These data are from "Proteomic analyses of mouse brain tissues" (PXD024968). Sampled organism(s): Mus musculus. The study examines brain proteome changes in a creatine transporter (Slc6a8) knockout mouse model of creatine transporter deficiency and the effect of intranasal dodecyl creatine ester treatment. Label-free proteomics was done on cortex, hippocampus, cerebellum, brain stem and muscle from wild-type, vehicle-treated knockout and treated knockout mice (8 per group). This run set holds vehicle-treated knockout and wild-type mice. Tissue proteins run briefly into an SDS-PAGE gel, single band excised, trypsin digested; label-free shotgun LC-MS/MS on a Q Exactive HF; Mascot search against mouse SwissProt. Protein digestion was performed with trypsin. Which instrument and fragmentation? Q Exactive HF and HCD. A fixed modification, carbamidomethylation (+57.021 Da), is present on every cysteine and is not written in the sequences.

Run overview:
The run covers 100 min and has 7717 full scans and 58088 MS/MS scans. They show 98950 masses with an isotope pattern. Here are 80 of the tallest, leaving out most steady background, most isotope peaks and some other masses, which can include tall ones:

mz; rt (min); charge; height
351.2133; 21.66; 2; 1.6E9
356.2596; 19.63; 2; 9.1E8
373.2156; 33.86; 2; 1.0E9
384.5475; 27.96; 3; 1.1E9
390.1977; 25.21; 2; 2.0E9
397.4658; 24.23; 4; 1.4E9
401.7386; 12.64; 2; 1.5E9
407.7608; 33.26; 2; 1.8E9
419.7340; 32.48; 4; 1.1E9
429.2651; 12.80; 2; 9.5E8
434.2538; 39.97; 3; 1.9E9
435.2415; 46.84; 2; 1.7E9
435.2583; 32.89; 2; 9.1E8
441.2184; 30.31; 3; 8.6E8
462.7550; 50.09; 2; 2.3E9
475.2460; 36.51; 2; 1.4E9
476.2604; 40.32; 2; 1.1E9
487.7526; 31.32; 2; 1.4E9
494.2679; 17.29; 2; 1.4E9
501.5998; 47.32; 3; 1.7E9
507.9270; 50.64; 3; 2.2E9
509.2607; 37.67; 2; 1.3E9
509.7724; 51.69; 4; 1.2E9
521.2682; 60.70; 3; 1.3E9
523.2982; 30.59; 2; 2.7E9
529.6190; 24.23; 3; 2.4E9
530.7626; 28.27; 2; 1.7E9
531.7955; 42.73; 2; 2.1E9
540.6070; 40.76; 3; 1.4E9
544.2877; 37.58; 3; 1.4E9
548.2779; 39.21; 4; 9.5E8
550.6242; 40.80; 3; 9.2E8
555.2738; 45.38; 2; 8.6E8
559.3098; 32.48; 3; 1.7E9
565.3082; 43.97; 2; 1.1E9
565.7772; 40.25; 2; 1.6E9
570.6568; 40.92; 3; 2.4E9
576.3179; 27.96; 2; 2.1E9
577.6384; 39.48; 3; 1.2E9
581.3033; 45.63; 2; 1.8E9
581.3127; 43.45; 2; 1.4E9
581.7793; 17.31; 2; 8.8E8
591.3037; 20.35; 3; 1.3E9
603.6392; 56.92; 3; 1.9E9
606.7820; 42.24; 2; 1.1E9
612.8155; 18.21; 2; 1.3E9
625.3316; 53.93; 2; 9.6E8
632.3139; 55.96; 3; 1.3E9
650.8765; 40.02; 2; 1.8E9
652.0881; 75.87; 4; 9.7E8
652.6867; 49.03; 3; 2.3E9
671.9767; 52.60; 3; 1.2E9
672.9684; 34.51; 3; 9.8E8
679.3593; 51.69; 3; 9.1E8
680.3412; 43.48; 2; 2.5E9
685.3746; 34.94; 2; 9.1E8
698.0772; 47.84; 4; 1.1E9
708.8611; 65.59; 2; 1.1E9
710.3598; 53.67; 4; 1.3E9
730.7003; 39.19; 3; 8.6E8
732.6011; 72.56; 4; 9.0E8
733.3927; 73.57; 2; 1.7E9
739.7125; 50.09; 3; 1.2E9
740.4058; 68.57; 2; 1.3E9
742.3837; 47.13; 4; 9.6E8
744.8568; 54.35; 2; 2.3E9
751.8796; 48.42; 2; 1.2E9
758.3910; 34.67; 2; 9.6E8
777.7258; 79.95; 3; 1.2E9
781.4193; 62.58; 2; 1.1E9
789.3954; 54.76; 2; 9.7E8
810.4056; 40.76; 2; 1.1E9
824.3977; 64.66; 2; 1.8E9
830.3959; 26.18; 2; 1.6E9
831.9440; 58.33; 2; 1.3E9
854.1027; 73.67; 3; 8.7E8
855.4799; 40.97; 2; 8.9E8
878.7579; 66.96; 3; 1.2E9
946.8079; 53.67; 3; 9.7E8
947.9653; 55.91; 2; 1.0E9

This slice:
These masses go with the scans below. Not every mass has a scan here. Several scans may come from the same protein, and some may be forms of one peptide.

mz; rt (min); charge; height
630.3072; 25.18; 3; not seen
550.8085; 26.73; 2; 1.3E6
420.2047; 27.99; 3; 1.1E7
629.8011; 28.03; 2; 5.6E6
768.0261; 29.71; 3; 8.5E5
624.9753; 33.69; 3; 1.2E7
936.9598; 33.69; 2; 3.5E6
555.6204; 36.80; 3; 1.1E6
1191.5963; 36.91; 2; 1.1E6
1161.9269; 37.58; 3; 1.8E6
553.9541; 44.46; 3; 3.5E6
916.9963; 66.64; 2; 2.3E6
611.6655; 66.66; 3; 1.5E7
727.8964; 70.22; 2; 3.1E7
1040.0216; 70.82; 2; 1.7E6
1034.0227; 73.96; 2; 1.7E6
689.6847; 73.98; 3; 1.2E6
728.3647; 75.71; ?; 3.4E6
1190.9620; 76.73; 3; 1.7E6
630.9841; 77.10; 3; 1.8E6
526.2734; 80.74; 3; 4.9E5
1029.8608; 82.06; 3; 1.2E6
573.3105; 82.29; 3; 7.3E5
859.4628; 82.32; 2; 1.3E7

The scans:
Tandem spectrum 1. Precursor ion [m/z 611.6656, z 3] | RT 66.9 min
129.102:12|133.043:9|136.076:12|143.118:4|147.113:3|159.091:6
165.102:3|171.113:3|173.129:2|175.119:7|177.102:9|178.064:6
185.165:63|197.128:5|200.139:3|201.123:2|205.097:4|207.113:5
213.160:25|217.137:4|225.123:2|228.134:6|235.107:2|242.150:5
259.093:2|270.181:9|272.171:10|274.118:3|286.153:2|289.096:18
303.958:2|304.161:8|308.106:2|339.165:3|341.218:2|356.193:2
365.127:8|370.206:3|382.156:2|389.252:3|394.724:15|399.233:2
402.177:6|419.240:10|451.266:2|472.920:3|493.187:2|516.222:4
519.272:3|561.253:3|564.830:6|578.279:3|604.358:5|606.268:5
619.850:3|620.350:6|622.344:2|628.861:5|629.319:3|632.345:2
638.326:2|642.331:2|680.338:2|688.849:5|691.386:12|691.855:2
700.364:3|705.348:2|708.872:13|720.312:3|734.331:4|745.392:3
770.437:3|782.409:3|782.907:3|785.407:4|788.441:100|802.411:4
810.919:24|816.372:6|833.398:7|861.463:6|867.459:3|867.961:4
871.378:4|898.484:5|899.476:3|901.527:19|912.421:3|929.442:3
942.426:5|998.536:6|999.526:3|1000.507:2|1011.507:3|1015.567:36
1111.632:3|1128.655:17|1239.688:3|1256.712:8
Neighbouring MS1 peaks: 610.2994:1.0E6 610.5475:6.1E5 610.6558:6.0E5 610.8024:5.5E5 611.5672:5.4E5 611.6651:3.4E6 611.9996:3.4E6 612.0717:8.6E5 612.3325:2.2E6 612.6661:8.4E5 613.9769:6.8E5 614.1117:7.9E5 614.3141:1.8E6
Proposed peptide: VLGFCQLNLPSGKFPR - near certain, 99%
Source protein: Sodium/potassium-transporting ATPase subunit alpha-2 (Atp1a2, Q6PIE5)
Fragment assignments: 175.119 y1; 272.171 y2; 419.240 y3; 604.358 y5; 691.386 y6; 788.441 y7; 394.724 y7^2; 901.527 y8; 451.266 y8^2; 1015.567 y9; 1128.655 y10; 564.830 y10^2; 1256.712 y11; 628.861 y11^2; 708.872 y12^2; 782.409 y13^2; 810.919 y14^2; 867.459 y15^2; 213.160 b2; 270.181 b3; 770.437 y7-H2O; 998.536 y9-NH3; 1111.632 y10-NH3; 1239.688 y11-NH3; 619.850 y11-H2O^2; 620.350 y11-NH3^2; 700.364 y12-NH3^2; 802.411 y14-NH3^2; 185.165 a2; 143.118 internal-LG-CO; 171.113 internal-LG; 177.102 internal-GF-CO; 200.139 internal-LN-CO; 205.097 internal-GF; 228.134 internal-LN; 242.150 internal-QL; 289.096 internal-CQ; 308.106 internal-FC; 341.218 internal-LNL; 356.193 internal-QLN; 365.127 internal-GFC; 370.206 internal-PSGK; 402.177 internal-CQL; 493.187 internal-GFCQ; 516.222 internal-CQLN; 133.043 imm C(cam); 782.907 y13^2 M+1; 867.961 y15^2 M+1

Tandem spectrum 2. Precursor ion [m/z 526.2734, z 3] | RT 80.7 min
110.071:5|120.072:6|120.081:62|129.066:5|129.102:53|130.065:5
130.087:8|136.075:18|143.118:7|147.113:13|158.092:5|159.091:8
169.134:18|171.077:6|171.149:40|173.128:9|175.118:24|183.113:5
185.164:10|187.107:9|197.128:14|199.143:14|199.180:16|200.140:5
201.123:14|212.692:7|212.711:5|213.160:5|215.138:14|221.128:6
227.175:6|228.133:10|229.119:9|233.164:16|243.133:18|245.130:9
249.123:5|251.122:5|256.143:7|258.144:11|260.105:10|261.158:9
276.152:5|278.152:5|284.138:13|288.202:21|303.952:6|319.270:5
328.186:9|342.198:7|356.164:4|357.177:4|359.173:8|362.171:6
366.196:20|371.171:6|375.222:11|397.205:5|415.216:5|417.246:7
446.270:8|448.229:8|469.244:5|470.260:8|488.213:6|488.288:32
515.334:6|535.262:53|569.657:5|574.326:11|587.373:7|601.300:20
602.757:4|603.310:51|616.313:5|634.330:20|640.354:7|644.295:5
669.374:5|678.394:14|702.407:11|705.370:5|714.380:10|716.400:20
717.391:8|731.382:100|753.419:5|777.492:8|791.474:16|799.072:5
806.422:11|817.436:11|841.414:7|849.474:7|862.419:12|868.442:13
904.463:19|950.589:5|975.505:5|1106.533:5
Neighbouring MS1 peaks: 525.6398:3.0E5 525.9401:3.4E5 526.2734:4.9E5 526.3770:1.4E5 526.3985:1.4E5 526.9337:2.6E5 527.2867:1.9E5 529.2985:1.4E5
Proposed peptide: LEVQMLMPVSWSR isolated at M+1 - near certain, 99%
Source protein: Ryanodine receptor 1 (Ryr1, E9PZQ0)
Fragment assignments: 175.118 y1; 448.229 y3; 535.262 y4; 634.330 y5; 731.382 y6; 366.196 y6^2; 862.419 y7; 975.505 y8; 243.133 b2; 342.198 b3; 470.260 b4; 601.300 b5; 714.380 b6; 158.092 y1-NH3; 616.313 y5-H2O; 215.138 a2; 357.177 internal-EVQ; 359.173 internal-VQM; 488.213 internal-EVQM; 159.091 imm W

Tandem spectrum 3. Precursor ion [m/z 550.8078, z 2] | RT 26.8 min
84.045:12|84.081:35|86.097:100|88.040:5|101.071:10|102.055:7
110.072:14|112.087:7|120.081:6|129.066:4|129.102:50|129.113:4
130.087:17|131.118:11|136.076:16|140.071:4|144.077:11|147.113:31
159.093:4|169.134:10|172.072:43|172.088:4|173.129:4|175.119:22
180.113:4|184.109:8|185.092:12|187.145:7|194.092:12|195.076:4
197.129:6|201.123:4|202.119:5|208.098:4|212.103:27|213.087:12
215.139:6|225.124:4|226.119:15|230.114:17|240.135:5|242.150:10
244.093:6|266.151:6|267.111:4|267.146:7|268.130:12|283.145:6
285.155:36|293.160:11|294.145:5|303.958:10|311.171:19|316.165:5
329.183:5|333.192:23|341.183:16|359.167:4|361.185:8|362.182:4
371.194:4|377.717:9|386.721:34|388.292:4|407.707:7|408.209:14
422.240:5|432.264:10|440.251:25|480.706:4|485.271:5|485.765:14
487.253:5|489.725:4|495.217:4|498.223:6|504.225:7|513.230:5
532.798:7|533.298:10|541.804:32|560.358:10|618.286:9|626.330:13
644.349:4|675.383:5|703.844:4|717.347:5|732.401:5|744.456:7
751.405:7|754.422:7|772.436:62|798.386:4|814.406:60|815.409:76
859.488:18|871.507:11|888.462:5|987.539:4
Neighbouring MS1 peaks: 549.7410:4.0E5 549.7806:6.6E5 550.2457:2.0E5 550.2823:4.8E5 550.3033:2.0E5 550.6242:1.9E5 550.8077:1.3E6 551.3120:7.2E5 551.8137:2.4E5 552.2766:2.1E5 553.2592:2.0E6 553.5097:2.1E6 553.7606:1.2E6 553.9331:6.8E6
Proposed peptide: QTVPDKVWK - near certain, 99%
Source protein: Cadherin-13 (Cdh13, Q9WTR5)
Fragment assignments: 147.113 y1; 333.192 y2; 432.264 y3; 560.358 y4; 675.383 y5; 772.436 y6; 386.721 y6^2; 871.507 y7; 230.114 b2; 329.183 b3; 129.102 y1-H2O; 130.087 y1-NH3; 316.165 y2-NH3; 754.422 y6-H2O; 377.717 y6-H2O^2; 212.103 b2-H2O; 213.087 b2-NH3; 311.171 b3-H2O; 751.405 b7-NH3; 101.071 a1; 202.119 a2; 541.804 prec-H2O^2; 341.183 internal-PDK; 440.251 internal-VPDK; 626.330 internal-PDKVW; 84.045 imm Q-NH3; 84.081 imm K-NH3; 88.040 imm D; 159.093 imm W
Apparently also in the isolation window: NGLPVQEGER (2+, m/z 549.78): 172.072 b2; 175.119 y1; 285.155 b3; 361.185 y3; 618.286 y5; 814.406 y7

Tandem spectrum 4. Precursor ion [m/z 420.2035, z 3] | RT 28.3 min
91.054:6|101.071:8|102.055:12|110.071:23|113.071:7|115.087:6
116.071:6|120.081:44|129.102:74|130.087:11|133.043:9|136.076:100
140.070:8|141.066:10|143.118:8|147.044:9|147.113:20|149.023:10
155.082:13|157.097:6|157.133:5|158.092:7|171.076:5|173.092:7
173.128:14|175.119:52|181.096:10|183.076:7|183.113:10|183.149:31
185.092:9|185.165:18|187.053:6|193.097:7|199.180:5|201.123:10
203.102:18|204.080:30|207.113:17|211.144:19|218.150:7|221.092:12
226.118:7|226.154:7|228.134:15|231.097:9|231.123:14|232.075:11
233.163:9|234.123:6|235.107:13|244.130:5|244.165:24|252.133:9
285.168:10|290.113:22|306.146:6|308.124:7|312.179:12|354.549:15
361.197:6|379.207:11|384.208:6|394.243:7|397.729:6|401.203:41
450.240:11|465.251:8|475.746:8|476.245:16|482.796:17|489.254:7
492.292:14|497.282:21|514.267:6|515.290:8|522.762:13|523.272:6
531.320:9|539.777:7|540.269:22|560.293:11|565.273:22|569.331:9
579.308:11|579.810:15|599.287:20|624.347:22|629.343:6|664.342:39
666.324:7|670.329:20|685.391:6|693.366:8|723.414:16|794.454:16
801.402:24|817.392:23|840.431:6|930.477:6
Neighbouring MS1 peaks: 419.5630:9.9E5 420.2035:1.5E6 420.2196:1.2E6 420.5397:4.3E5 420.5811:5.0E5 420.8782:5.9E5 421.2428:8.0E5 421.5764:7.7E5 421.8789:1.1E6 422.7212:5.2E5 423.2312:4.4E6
Proposed peptide: CAPLFAGTEHR - near certain, 99%
Source protein: Ryanodine receptor 1 (Ryr1, E9PZQ0)
Fragment assignments: 175.119 y1; 312.179 y2; 599.287 y5; 670.329 y6; 817.392 y7; 930.477 y8; 514.267 y9^2; 232.075 b2; 158.092 y1-NH3; 133.043 a1; 204.080 a2; 102.055 imm E; 110.071 imm H; 120.081 imm F
Apparently also in the isolation window: VLDKHGDIFGR (3+, m/z 419.56): 379.207 y3; 492.292 y4; 664.342 y6; 801.402 y7

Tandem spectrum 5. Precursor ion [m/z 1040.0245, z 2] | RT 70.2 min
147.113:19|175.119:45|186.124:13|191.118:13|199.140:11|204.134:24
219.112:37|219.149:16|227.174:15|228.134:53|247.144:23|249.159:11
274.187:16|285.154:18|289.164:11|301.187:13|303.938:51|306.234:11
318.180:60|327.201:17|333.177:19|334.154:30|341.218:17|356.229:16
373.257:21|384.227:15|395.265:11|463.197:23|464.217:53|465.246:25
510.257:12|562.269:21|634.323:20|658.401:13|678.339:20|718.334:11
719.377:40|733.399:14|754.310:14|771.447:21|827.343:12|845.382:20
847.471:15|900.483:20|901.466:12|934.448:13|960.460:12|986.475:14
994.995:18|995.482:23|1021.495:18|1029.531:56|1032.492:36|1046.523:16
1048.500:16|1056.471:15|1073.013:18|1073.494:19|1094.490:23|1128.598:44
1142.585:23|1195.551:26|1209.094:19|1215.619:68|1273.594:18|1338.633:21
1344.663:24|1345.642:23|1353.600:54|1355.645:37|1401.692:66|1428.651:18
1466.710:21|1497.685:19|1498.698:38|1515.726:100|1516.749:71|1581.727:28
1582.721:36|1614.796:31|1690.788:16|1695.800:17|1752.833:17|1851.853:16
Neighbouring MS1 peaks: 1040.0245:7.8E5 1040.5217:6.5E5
Proposed peptide: FAVFVNGESVEENANVVVR - near certain, 99%
Source protein: Ryanodine receptor 1 (Ryr1, E9PZQ0)
Fragment assignments: 175.119 y1; 274.187 y2; 373.257 y3; 771.447 y7; 900.483 y8; 1029.531 y9; 1128.598 y10; 1215.619 y11; 1344.663 y12; 1401.692 y13; 1515.726 y14; 1614.796 y15; 219.112 b2; 318.180 b3; 465.246 b4; 356.229 y3-NH3; 1498.698 y14-NH3; 191.118 a2; 285.154 internal-ANV
Apparently also in the isolation window: GAVVGIDLGTTNSCVAVMEGK (2+, m/z 1039.52): 147.113 y1; 204.134 y2; 228.134 b3; 327.201 b4; 333.177 y3; 464.217 y4; 634.323 y6; 1094.490 y10; 1345.642 b14; 1353.600 y13; 1581.727 y15

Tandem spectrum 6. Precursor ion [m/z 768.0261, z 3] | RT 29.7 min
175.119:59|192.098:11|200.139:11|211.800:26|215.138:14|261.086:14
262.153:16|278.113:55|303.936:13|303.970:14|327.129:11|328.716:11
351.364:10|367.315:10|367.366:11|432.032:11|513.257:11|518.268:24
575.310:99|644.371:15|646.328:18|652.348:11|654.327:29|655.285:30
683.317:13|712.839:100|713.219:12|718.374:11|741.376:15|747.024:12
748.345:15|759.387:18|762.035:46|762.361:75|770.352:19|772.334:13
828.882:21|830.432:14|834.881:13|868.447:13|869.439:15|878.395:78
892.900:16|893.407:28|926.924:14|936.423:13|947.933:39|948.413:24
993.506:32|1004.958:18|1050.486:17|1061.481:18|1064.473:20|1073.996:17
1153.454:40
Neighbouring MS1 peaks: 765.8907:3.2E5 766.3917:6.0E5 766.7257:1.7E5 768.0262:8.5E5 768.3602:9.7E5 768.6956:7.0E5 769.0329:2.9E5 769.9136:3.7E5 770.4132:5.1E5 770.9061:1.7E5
Proposed peptide: YNISREDCDRYALQSQQR - near certain, 99%
Source protein: 3-ketoacyl-CoA thiolase, mitochondrial (Acaa2, Q8BWT1)
Fragment assignments: 175.119 y1; 518.268 y4; 646.328 y5; 830.432 y7; 993.506 y8; 575.310 y9^2; 712.839 y11^2; 770.352 y12^2; 834.881 y13^2; 278.113 b2; 878.395 b7; 1153.454 b9; 655.285 b10^2; 772.334 b12^2; 828.882 b13^2; 892.900 b14^2; 936.423 b15^2; 1064.473 b17^2; 947.933 y15-NH3^2; 1061.481 y17-NH3^2; 261.086 b2-NH3; 762.035 prec-H2O^3; 762.361 prec-NH3^3; 893.407 b14^2 M+1

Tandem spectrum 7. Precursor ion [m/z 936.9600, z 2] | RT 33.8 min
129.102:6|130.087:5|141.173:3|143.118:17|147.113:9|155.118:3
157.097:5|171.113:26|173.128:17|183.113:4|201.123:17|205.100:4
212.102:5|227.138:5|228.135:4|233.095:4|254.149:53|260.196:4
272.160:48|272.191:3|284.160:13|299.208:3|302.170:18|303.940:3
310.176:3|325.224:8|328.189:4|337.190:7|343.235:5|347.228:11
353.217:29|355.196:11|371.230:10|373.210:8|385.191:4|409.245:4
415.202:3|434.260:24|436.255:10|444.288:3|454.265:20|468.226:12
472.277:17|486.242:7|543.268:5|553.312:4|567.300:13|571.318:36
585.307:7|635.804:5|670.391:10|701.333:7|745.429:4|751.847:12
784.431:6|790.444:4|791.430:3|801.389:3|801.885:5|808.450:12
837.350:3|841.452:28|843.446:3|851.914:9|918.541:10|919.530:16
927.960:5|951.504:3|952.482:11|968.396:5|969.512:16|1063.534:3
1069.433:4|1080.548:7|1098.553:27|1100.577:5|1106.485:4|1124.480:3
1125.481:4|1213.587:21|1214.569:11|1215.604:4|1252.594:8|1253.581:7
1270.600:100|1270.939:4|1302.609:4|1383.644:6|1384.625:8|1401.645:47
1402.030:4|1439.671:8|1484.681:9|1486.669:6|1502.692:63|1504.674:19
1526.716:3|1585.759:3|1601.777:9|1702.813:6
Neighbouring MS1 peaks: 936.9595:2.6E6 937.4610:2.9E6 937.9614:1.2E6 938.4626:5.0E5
Proposed peptide: AVTVTMGDEQGNVHSSLK - near certain, 99%
Source protein: Ryanodine receptor 1 (Ryr1, E9PZQ0)
Fragment assignments: 147.113 y1; 260.196 y2; 347.228 y3; 434.260 y4; 571.318 y5; 670.391 y6; 784.431 y7; 841.452 y8; 969.512 y9; 1098.553 y10; 1213.587 y11; 1270.600 y12; 635.804 y12^2; 1401.645 y13; 701.333 y13^2; 1502.692 y14; 751.847 y14^2; 1601.777 y15; 801.389 y15^2; 1702.813 y16; 851.914 y16^2; 171.113 b2; 272.160 b3; 371.230 b4; 472.277 b5; 1302.609 b13; 1439.671 b14; 1526.716 b15; 129.102 y1-H2O; 130.087 y1-NH3; 553.312 y5-H2O; 951.504 y9-H2O; 952.482 y9-NH3; 1080.548 y10-H2O; 1252.594 y12-H2O; 1253.581 y12-NH3; 1383.644 y13-H2O; 1384.625 y13-NH3; 1484.681 y14-H2O; 254.149 b3-H2O; 353.217 b4-H2O; 454.265 b5-H2O; 585.307 b6-H2O; 143.118 a2; 343.235 a4; 927.960 prec-H2O^2; 173.128 internal-VT-CO; 183.113 internal-VT-H2O; 201.123 internal-VT; 205.100 internal-TM-CO; 233.095 internal-TM; 284.160 internal-TVT-H2O; 302.170 internal-TVT; 801.885 y15^2 M+1

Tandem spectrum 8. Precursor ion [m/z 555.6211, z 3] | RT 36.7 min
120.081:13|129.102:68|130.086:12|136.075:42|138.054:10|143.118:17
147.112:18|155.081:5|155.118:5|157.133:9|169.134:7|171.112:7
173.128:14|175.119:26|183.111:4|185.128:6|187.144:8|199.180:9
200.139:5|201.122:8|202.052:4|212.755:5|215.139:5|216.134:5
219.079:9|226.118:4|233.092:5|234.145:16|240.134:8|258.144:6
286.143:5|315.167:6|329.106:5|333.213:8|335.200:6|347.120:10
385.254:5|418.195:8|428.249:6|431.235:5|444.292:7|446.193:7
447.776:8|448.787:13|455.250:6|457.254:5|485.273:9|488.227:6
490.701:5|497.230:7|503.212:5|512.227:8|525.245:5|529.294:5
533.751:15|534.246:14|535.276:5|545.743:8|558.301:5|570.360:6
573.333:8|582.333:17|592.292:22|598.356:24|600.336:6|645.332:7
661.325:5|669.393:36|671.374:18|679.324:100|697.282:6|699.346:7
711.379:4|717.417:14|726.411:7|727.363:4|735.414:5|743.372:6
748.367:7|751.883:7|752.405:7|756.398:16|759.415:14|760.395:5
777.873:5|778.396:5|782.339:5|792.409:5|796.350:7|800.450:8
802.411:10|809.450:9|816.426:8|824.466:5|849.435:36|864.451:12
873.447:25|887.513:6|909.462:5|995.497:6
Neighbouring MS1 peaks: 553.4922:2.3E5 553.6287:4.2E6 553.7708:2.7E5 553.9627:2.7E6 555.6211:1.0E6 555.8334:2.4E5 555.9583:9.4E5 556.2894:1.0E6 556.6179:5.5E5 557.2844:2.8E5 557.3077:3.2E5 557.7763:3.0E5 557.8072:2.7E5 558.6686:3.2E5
Proposed peptide: KADIGIAM(ox)GISGSDVSK - near certain, 99%
Source protein: Sodium/potassium-transporting ATPase subunit alpha-2 (Atp1a2, Q6PIE5)
Fragment assignments: 147.112 y1; 234.145 y2; 333.213 y3; 535.276 y5; 592.292 y6; 679.324 y7; 792.409 y8; 849.435 y9; 200.139 b2; 315.167 b3; 428.249 b4; 485.273 b5; 598.356 b6; 669.393 b7; 335.200 b7^2; 816.426 b8; 873.447 b9; 129.102 y1-H2O; 130.086 y1-NH3; 216.134 y2-H2O; 525.245 y11-H2O^2; 183.111 b2-NH3; 809.450 b9-CH4SO; 570.360 a6; 240.134 internal-GIS-H2O; 258.144 internal-GIS; 347.120 internal-SGSD
Apparently also in the isolation window: SHDVEEVLPTTPANR (3+, m/z 555.61): 175.119 y1; 457.254 y4; 558.301 y5; 697.282 b6; 756.398 y7; 796.350 b7

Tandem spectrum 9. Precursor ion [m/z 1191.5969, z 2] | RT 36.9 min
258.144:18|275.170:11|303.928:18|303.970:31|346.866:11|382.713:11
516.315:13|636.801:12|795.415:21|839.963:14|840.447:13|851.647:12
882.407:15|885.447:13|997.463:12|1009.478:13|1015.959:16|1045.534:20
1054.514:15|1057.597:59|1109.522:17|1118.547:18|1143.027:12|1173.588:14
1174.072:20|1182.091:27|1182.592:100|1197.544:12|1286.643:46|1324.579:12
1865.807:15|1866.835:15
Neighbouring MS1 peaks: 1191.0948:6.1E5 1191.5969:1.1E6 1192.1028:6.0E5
Proposed peptide: QTMQ(deam)VDEHARPQTTLEQLQK - long shot, 15% or QTMQVDEHARPQTTLEQLQK isolated at M+1 - long shot, 15% or Q(deam)TMQVDEHARPQTTLEQLQK - long shot, 10% or QTMQVDEHARPQ(deam)TTLEQLQK - long shot, 10%
Source protein: 3-ketoacyl-CoA thiolase, mitochondrial (Acaa2, Q8BWT1), if the peptide is right
Fragment assignments (first sequence): 275.170 y2; 516.315 y4; 839.963 y14^2; 1197.544 b10; 1866.835 b16; 1054.514 b18^2; 1118.547 b19^2; 258.144 y2-NH3; 1109.522 b19-H2O^2; 1182.592 prec-H2O^2

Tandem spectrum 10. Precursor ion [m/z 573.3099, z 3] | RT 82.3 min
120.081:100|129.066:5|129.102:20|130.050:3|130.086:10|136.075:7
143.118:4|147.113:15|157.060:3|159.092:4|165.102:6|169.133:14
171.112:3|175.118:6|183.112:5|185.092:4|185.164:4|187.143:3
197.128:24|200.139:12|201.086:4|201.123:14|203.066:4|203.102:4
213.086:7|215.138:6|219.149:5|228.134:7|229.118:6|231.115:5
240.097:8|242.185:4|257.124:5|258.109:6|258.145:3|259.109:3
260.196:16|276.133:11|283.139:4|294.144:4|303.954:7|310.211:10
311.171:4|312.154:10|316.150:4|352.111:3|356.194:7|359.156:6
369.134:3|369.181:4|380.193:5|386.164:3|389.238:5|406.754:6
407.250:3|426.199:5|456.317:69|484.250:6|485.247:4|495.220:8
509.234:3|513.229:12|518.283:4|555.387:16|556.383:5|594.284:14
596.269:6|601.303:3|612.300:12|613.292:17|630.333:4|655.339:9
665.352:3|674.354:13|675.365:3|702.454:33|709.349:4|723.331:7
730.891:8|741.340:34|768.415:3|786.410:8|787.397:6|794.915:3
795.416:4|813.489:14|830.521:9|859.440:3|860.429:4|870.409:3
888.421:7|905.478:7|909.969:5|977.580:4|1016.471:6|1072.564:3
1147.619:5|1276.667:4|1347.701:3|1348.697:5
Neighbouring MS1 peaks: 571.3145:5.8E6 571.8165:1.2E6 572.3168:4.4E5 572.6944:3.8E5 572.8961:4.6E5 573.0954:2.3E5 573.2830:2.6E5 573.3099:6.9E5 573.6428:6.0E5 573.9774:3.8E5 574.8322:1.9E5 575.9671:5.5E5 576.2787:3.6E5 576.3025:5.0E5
Proposed peptide: DPVGGSVEFQFVPVLK - near certain, 99%
Source protein: Ryanodine receptor 1 (Ryr1, E9PZQ0) (or a close relative)
Fragment assignments: 147.113 y1; 260.196 y2; 456.317 y4; 555.387 y5; 702.454 y6; 977.580 y8; 213.086 b2; 312.154 b3; 369.181 b4; 426.199 b5; 513.229 b6; 612.300 b7; 741.340 b8; 1016.471 b10; 129.102 y1-H2O; 130.086 y1-NH3; 242.185 y2-H2O; 813.489 y7-NH3; 407.250 y7-NH3^2; 294.144 b3-H2O; 495.220 b6-H2O; 594.284 b7-H2O; 723.331 b8-H2O; 185.092 a2; 169.133 internal-PV-CO; 197.128 internal-PV; 201.123 internal-VE-CO; 229.118 internal-VE; 276.133 internal-FQ; 310.211 internal-PVL; 311.171 internal-PVGG; 316.150 internal-SVE; 120.081 imm F

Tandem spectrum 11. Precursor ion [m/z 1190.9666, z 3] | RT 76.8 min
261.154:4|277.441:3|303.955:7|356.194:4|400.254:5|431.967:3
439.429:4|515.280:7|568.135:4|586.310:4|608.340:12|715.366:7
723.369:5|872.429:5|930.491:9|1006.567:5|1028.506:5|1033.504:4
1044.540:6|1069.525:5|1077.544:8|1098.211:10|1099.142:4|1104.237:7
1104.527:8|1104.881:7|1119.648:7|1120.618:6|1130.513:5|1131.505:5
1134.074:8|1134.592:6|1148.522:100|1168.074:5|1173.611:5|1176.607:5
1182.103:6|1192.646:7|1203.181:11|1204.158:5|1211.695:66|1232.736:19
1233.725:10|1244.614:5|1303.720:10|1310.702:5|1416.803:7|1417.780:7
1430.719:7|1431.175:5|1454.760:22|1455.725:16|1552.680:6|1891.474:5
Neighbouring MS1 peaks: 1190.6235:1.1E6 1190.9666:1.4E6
Proposed peptide: KATVDAEGNFDPRPVETLNVIIPEKLDSFINK isolated at M+1 - very likely, 90%
Source protein: Ryanodine receptor 1 (Ryr1, E9PZQ0)
Fragment assignments: 261.154 y2; 608.340 y5; 723.369 y6; 1303.720 y11; 1416.803 y12; 1211.695 y21^2; 400.254 b4; 515.280 b5; 586.310 b6; 715.366 b7; 1033.504 b10; 1148.522 b11; 1077.544 b20^2; 1134.074 b21^2; 1173.611 y10-NH3; 1203.181 y21-NH3^2; 1130.513 b11-H2O; 1131.505 b11-NH3; 1182.103 b22-NH3^2

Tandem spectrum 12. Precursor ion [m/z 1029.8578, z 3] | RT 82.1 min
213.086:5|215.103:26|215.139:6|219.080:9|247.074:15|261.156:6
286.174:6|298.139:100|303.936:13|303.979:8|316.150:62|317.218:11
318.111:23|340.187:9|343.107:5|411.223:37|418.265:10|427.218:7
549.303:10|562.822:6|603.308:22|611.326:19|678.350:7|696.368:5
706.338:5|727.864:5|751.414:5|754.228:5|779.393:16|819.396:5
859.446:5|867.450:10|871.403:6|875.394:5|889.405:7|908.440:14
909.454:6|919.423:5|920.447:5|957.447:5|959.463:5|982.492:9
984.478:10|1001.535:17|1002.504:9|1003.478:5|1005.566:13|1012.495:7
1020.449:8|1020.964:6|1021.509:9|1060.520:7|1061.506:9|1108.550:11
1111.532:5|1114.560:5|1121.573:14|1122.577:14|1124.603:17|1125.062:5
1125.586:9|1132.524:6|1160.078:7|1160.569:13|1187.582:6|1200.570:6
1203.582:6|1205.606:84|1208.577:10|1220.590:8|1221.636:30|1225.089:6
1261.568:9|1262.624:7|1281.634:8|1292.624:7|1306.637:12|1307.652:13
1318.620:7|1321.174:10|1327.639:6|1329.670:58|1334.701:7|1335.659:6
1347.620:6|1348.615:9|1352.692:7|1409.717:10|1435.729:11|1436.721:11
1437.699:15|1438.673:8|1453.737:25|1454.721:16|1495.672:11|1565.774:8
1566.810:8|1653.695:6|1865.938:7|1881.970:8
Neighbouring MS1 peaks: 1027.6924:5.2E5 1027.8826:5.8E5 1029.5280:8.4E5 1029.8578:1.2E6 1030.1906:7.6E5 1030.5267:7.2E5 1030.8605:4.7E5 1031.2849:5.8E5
Proposed peptide: DVTLPLEAERPLVTDMTPSLETEMTLGK isolated at M+1 - very likely, 85%
Source protein: Microtubule-associated protein 4 (Map4, P27546)
Fragment assignments: 317.218 y3; 418.265 y4; 549.303 y5; 678.350 y6; 779.393 y7; 908.440 y8; 1021.509 y9; 1108.550 y10; 1205.606 y11; 603.308 y11^2; 1306.637 y12; 1437.699 y13; 1865.938 y17; 1160.078 y21^2; 1329.670 y24^2; 1436.721 y26^2; 215.103 b2; 316.150 b3; 1124.603 b10; 1221.636 b11; 611.326 b11^2; 1881.970 b17; 1187.582 y11-H2O; 1321.174 y24-NH3^2; 298.139 b3-H2O; 411.223 b4-H2O; 215.139 internal-TL; 219.080 internal-DM-CO; 247.074 internal-DM; 340.187 internal-PLE; 427.218 internal-PSLE; 696.368 internal-PLEAER; 1160.569 y21^2 M+1; 1307.652 y12 M+1

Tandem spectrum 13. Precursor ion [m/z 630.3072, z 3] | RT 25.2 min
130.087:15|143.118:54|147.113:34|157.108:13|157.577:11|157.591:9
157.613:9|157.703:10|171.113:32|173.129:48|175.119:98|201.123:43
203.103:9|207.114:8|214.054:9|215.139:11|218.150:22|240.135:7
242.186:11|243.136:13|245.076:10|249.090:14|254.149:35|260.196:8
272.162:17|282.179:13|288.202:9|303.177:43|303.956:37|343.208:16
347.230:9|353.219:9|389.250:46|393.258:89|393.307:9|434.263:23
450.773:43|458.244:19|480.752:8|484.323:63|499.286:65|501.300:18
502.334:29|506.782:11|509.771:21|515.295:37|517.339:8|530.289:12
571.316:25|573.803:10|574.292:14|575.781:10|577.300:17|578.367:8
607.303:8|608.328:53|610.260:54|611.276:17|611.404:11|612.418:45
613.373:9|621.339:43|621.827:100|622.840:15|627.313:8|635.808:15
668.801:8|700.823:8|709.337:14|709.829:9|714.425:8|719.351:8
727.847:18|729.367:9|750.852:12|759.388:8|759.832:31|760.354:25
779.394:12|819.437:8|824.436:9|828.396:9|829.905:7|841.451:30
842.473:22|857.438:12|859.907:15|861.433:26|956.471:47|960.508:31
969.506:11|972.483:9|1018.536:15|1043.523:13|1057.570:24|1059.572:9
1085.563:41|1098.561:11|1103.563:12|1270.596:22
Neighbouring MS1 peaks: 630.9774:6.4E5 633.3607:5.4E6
Against scan 7, the neutral mass is about 15.99 Da heavier. Shared peaks include scan 7's y3, y4, y5, y8, y9, y10, y12 and y12^2. Shifted by that mass, divided by the ion's charge: scan 7's y14^2 to 759.832, y16^2 to 859.907.
Proposed peptide: AVTVTM(ox)GDEQGNVHSSLK - near certain, 99%
Source protein: Ryanodine receptor 1 (Ryr1, E9PZQ0)
Fragment assignments: 147.113 y1; 260.196 y2; 347.230 y3; 434.263 y4; 571.316 y5; 841.451 y8; 969.506 y9; 1098.561 y10; 607.303 y11^2; 1270.596 y12; 635.808 y12^2; 759.832 y14^2; 859.907 y16^2; 171.113 b2; 272.162 b3; 130.087 y1-NH3; 242.186 y2-H2O; 824.436 y8-NH3; 700.823 y13-NH3^2; 727.847 y14-CH4SO^2; 750.852 y14-H2O^2; 254.149 b3-H2O; 353.219 b4-H2O; 143.118 a2

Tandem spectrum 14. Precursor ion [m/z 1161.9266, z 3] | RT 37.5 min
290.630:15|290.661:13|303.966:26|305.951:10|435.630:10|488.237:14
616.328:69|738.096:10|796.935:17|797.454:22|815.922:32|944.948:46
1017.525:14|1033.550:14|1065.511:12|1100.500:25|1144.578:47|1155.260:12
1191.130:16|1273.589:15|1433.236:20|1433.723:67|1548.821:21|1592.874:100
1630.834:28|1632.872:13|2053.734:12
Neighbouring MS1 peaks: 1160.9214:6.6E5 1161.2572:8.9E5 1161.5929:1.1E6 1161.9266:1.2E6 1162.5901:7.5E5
Proposed peptide: KTEEKPEEEPAPEEHKPQSLQELVSHTVVR isolated at M+3 - toss-up, 60%
Source protein: Ryanodine receptor 1 (Ryr1, E9PZQ0), if the peptide is right
Fragment assignments: 797.454 y7; 1592.874 y14; 796.935 y14^2; 1191.130 y21^2; 1433.236 y25^2; 488.237 b4; 616.328 b5; 1100.500 b9; 944.948 b16^2; 1155.260 prec-NH3^3

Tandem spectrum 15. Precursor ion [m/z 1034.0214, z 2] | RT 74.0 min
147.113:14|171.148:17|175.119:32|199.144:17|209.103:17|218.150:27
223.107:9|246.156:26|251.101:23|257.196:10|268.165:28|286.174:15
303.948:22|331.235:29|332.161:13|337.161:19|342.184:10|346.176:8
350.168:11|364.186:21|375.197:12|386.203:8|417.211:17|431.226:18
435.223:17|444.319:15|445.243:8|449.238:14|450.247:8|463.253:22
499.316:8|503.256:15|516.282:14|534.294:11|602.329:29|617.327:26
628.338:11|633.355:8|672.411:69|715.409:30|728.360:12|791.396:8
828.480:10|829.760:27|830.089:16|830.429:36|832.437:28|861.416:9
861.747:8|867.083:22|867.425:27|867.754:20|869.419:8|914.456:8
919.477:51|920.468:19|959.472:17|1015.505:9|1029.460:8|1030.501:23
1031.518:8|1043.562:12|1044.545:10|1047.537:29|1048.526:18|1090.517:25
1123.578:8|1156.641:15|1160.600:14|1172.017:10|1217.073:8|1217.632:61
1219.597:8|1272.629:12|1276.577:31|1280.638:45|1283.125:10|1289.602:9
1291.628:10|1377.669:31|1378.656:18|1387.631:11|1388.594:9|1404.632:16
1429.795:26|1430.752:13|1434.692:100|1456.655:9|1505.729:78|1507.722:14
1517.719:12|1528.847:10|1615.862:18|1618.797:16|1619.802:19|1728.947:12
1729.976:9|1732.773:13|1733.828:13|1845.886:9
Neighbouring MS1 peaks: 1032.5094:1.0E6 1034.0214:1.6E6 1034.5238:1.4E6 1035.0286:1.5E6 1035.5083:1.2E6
Proposed peptide: VVSYLAGCGLQSCPMLLAK - near certain, 99%
Source protein: Ryanodine receptor 1 (Ryr1, E9PZQ0)
Fragment assignments: 147.113 y1; 218.150 y2; 331.235 y3; 444.319 y4; 672.411 y6; 832.437 y7; 919.477 y8; 1047.537 y9; 1160.600 y10; 1217.632 y11; 1377.669 y12; 1434.692 y13; 1505.729 y14; 1618.797 y15; 199.144 b2; 286.174 b3; 449.238 b4; 633.355 b6; 1030.501 y9-NH3; 268.165 b3-H2O; 431.226 b4-H2O; 171.148 a2; 332.161 internal-VSY-H2O; 342.184 internal-PML; 346.176 internal-SYL-H2O; 350.168 internal-VSY; 364.186 internal-SYL; 386.203 internal-GLQS; 435.223 internal-SYLA; 463.253 internal-VSYL; 1619.802 y15 M+1

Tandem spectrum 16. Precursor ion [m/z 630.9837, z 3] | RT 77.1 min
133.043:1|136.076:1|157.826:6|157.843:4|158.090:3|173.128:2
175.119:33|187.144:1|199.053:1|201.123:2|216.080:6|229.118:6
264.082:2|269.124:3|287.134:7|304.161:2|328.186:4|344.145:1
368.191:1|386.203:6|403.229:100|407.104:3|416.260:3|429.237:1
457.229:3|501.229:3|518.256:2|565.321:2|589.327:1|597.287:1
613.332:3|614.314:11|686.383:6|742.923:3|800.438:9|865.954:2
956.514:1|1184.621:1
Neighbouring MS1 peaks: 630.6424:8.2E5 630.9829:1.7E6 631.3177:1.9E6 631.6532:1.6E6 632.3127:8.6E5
Proposed peptide: CMDILELSERLDLQR - near certain, 99%
Source protein: Ryanodine receptor 1 (Ryr1, E9PZQ0)
Fragment assignments: 175.119 y1; 416.260 y3; 565.321 y9^2; 686.383 y11^2; 742.923 y12^2; 800.438 y13^2; 865.954 y14^2; 407.104 b3; 158.090 y1-NH3; 133.043 a1; 264.082 a2

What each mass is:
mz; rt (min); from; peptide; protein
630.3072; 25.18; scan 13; AVTVTM(ox)GDEQGNVHSSLK; Ryr1
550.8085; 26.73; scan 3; QTVPDKVWK; Cdh13
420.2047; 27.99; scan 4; CAPLFAGTEHR; Ryr1
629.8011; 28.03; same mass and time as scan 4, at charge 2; CAPLFAGTEHR; Ryr1
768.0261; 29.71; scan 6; YNISREDCDRYALQSQQR; Acaa2
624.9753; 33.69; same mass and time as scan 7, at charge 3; AVTVTMGDEQGNVHSSLK; Ryr1
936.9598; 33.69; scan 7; AVTVTMGDEQGNVHSSLK; Ryr1
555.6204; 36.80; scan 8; KADIGIAM(ox)GISGSDVSK; Atp1a2
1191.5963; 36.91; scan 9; QTMQ(deam)VDEHARPQTTLEQLQK (only a guess); Acaa2, if the peptide is right
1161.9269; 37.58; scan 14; KTEEKPEEEPAPEEHKPQSLQELVSHTVVR isolated at M+3 (uncertain); Ryr1, if the peptide is right
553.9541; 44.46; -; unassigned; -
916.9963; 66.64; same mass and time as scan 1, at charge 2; VLGFCQLNLPSGKFPR; Atp1a2
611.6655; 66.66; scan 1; VLGFCQLNLPSGKFPR; Atp1a2
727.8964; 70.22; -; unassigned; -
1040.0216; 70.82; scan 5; FAVFVNGESVEENANVVVR; Ryr1
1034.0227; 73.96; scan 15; VVSYLAGCGLQSCPMLLAK; Ryr1
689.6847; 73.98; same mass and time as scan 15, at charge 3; VVSYLAGCGLQSCPMLLAK; Ryr1
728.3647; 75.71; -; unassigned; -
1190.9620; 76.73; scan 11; KATVDAEGNFDPRPVETLNVIIPEKLDSFINK isolated at M+1; Ryr1
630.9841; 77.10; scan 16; CMDILELSERLDLQR; Ryr1
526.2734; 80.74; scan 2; LEVQMLMPVSWSR isolated at M+1; Ryr1
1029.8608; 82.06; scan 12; DVTLPLEAERPLVTDMTPSLETEMTLGK isolated at M+1; Map4
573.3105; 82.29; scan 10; DPVGGSVEFQFVPVLK; Ryr1 (or a close relative)
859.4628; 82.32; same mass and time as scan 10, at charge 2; DPVGGSVEFQFVPVLK; Ryr1 (or a close relative)

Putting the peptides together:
- Scans 1 and 8: 2 peptides of Sodium/potassium-transporting ATPase subunit alpha-2 (Atp1a2, Q6PIE5). These scans cover residues 549-564 and 724-740 of its 1020 residues.
- Scans 2, 4, 5, 7, 10, 11, 13, 15 and 16: 8 peptides of Ryanodine receptor 1 (Ryr1, E9PZQ0). These scans cover residues 1472-1489, 1596-1608, 1648-1662, 1830-1845, 2299-2317, 2338-2356, 2566-2576 and 2727-2758 of its 5035 residues. 1 of the peptides could also come from a close relative. Scan 14 may belong here too.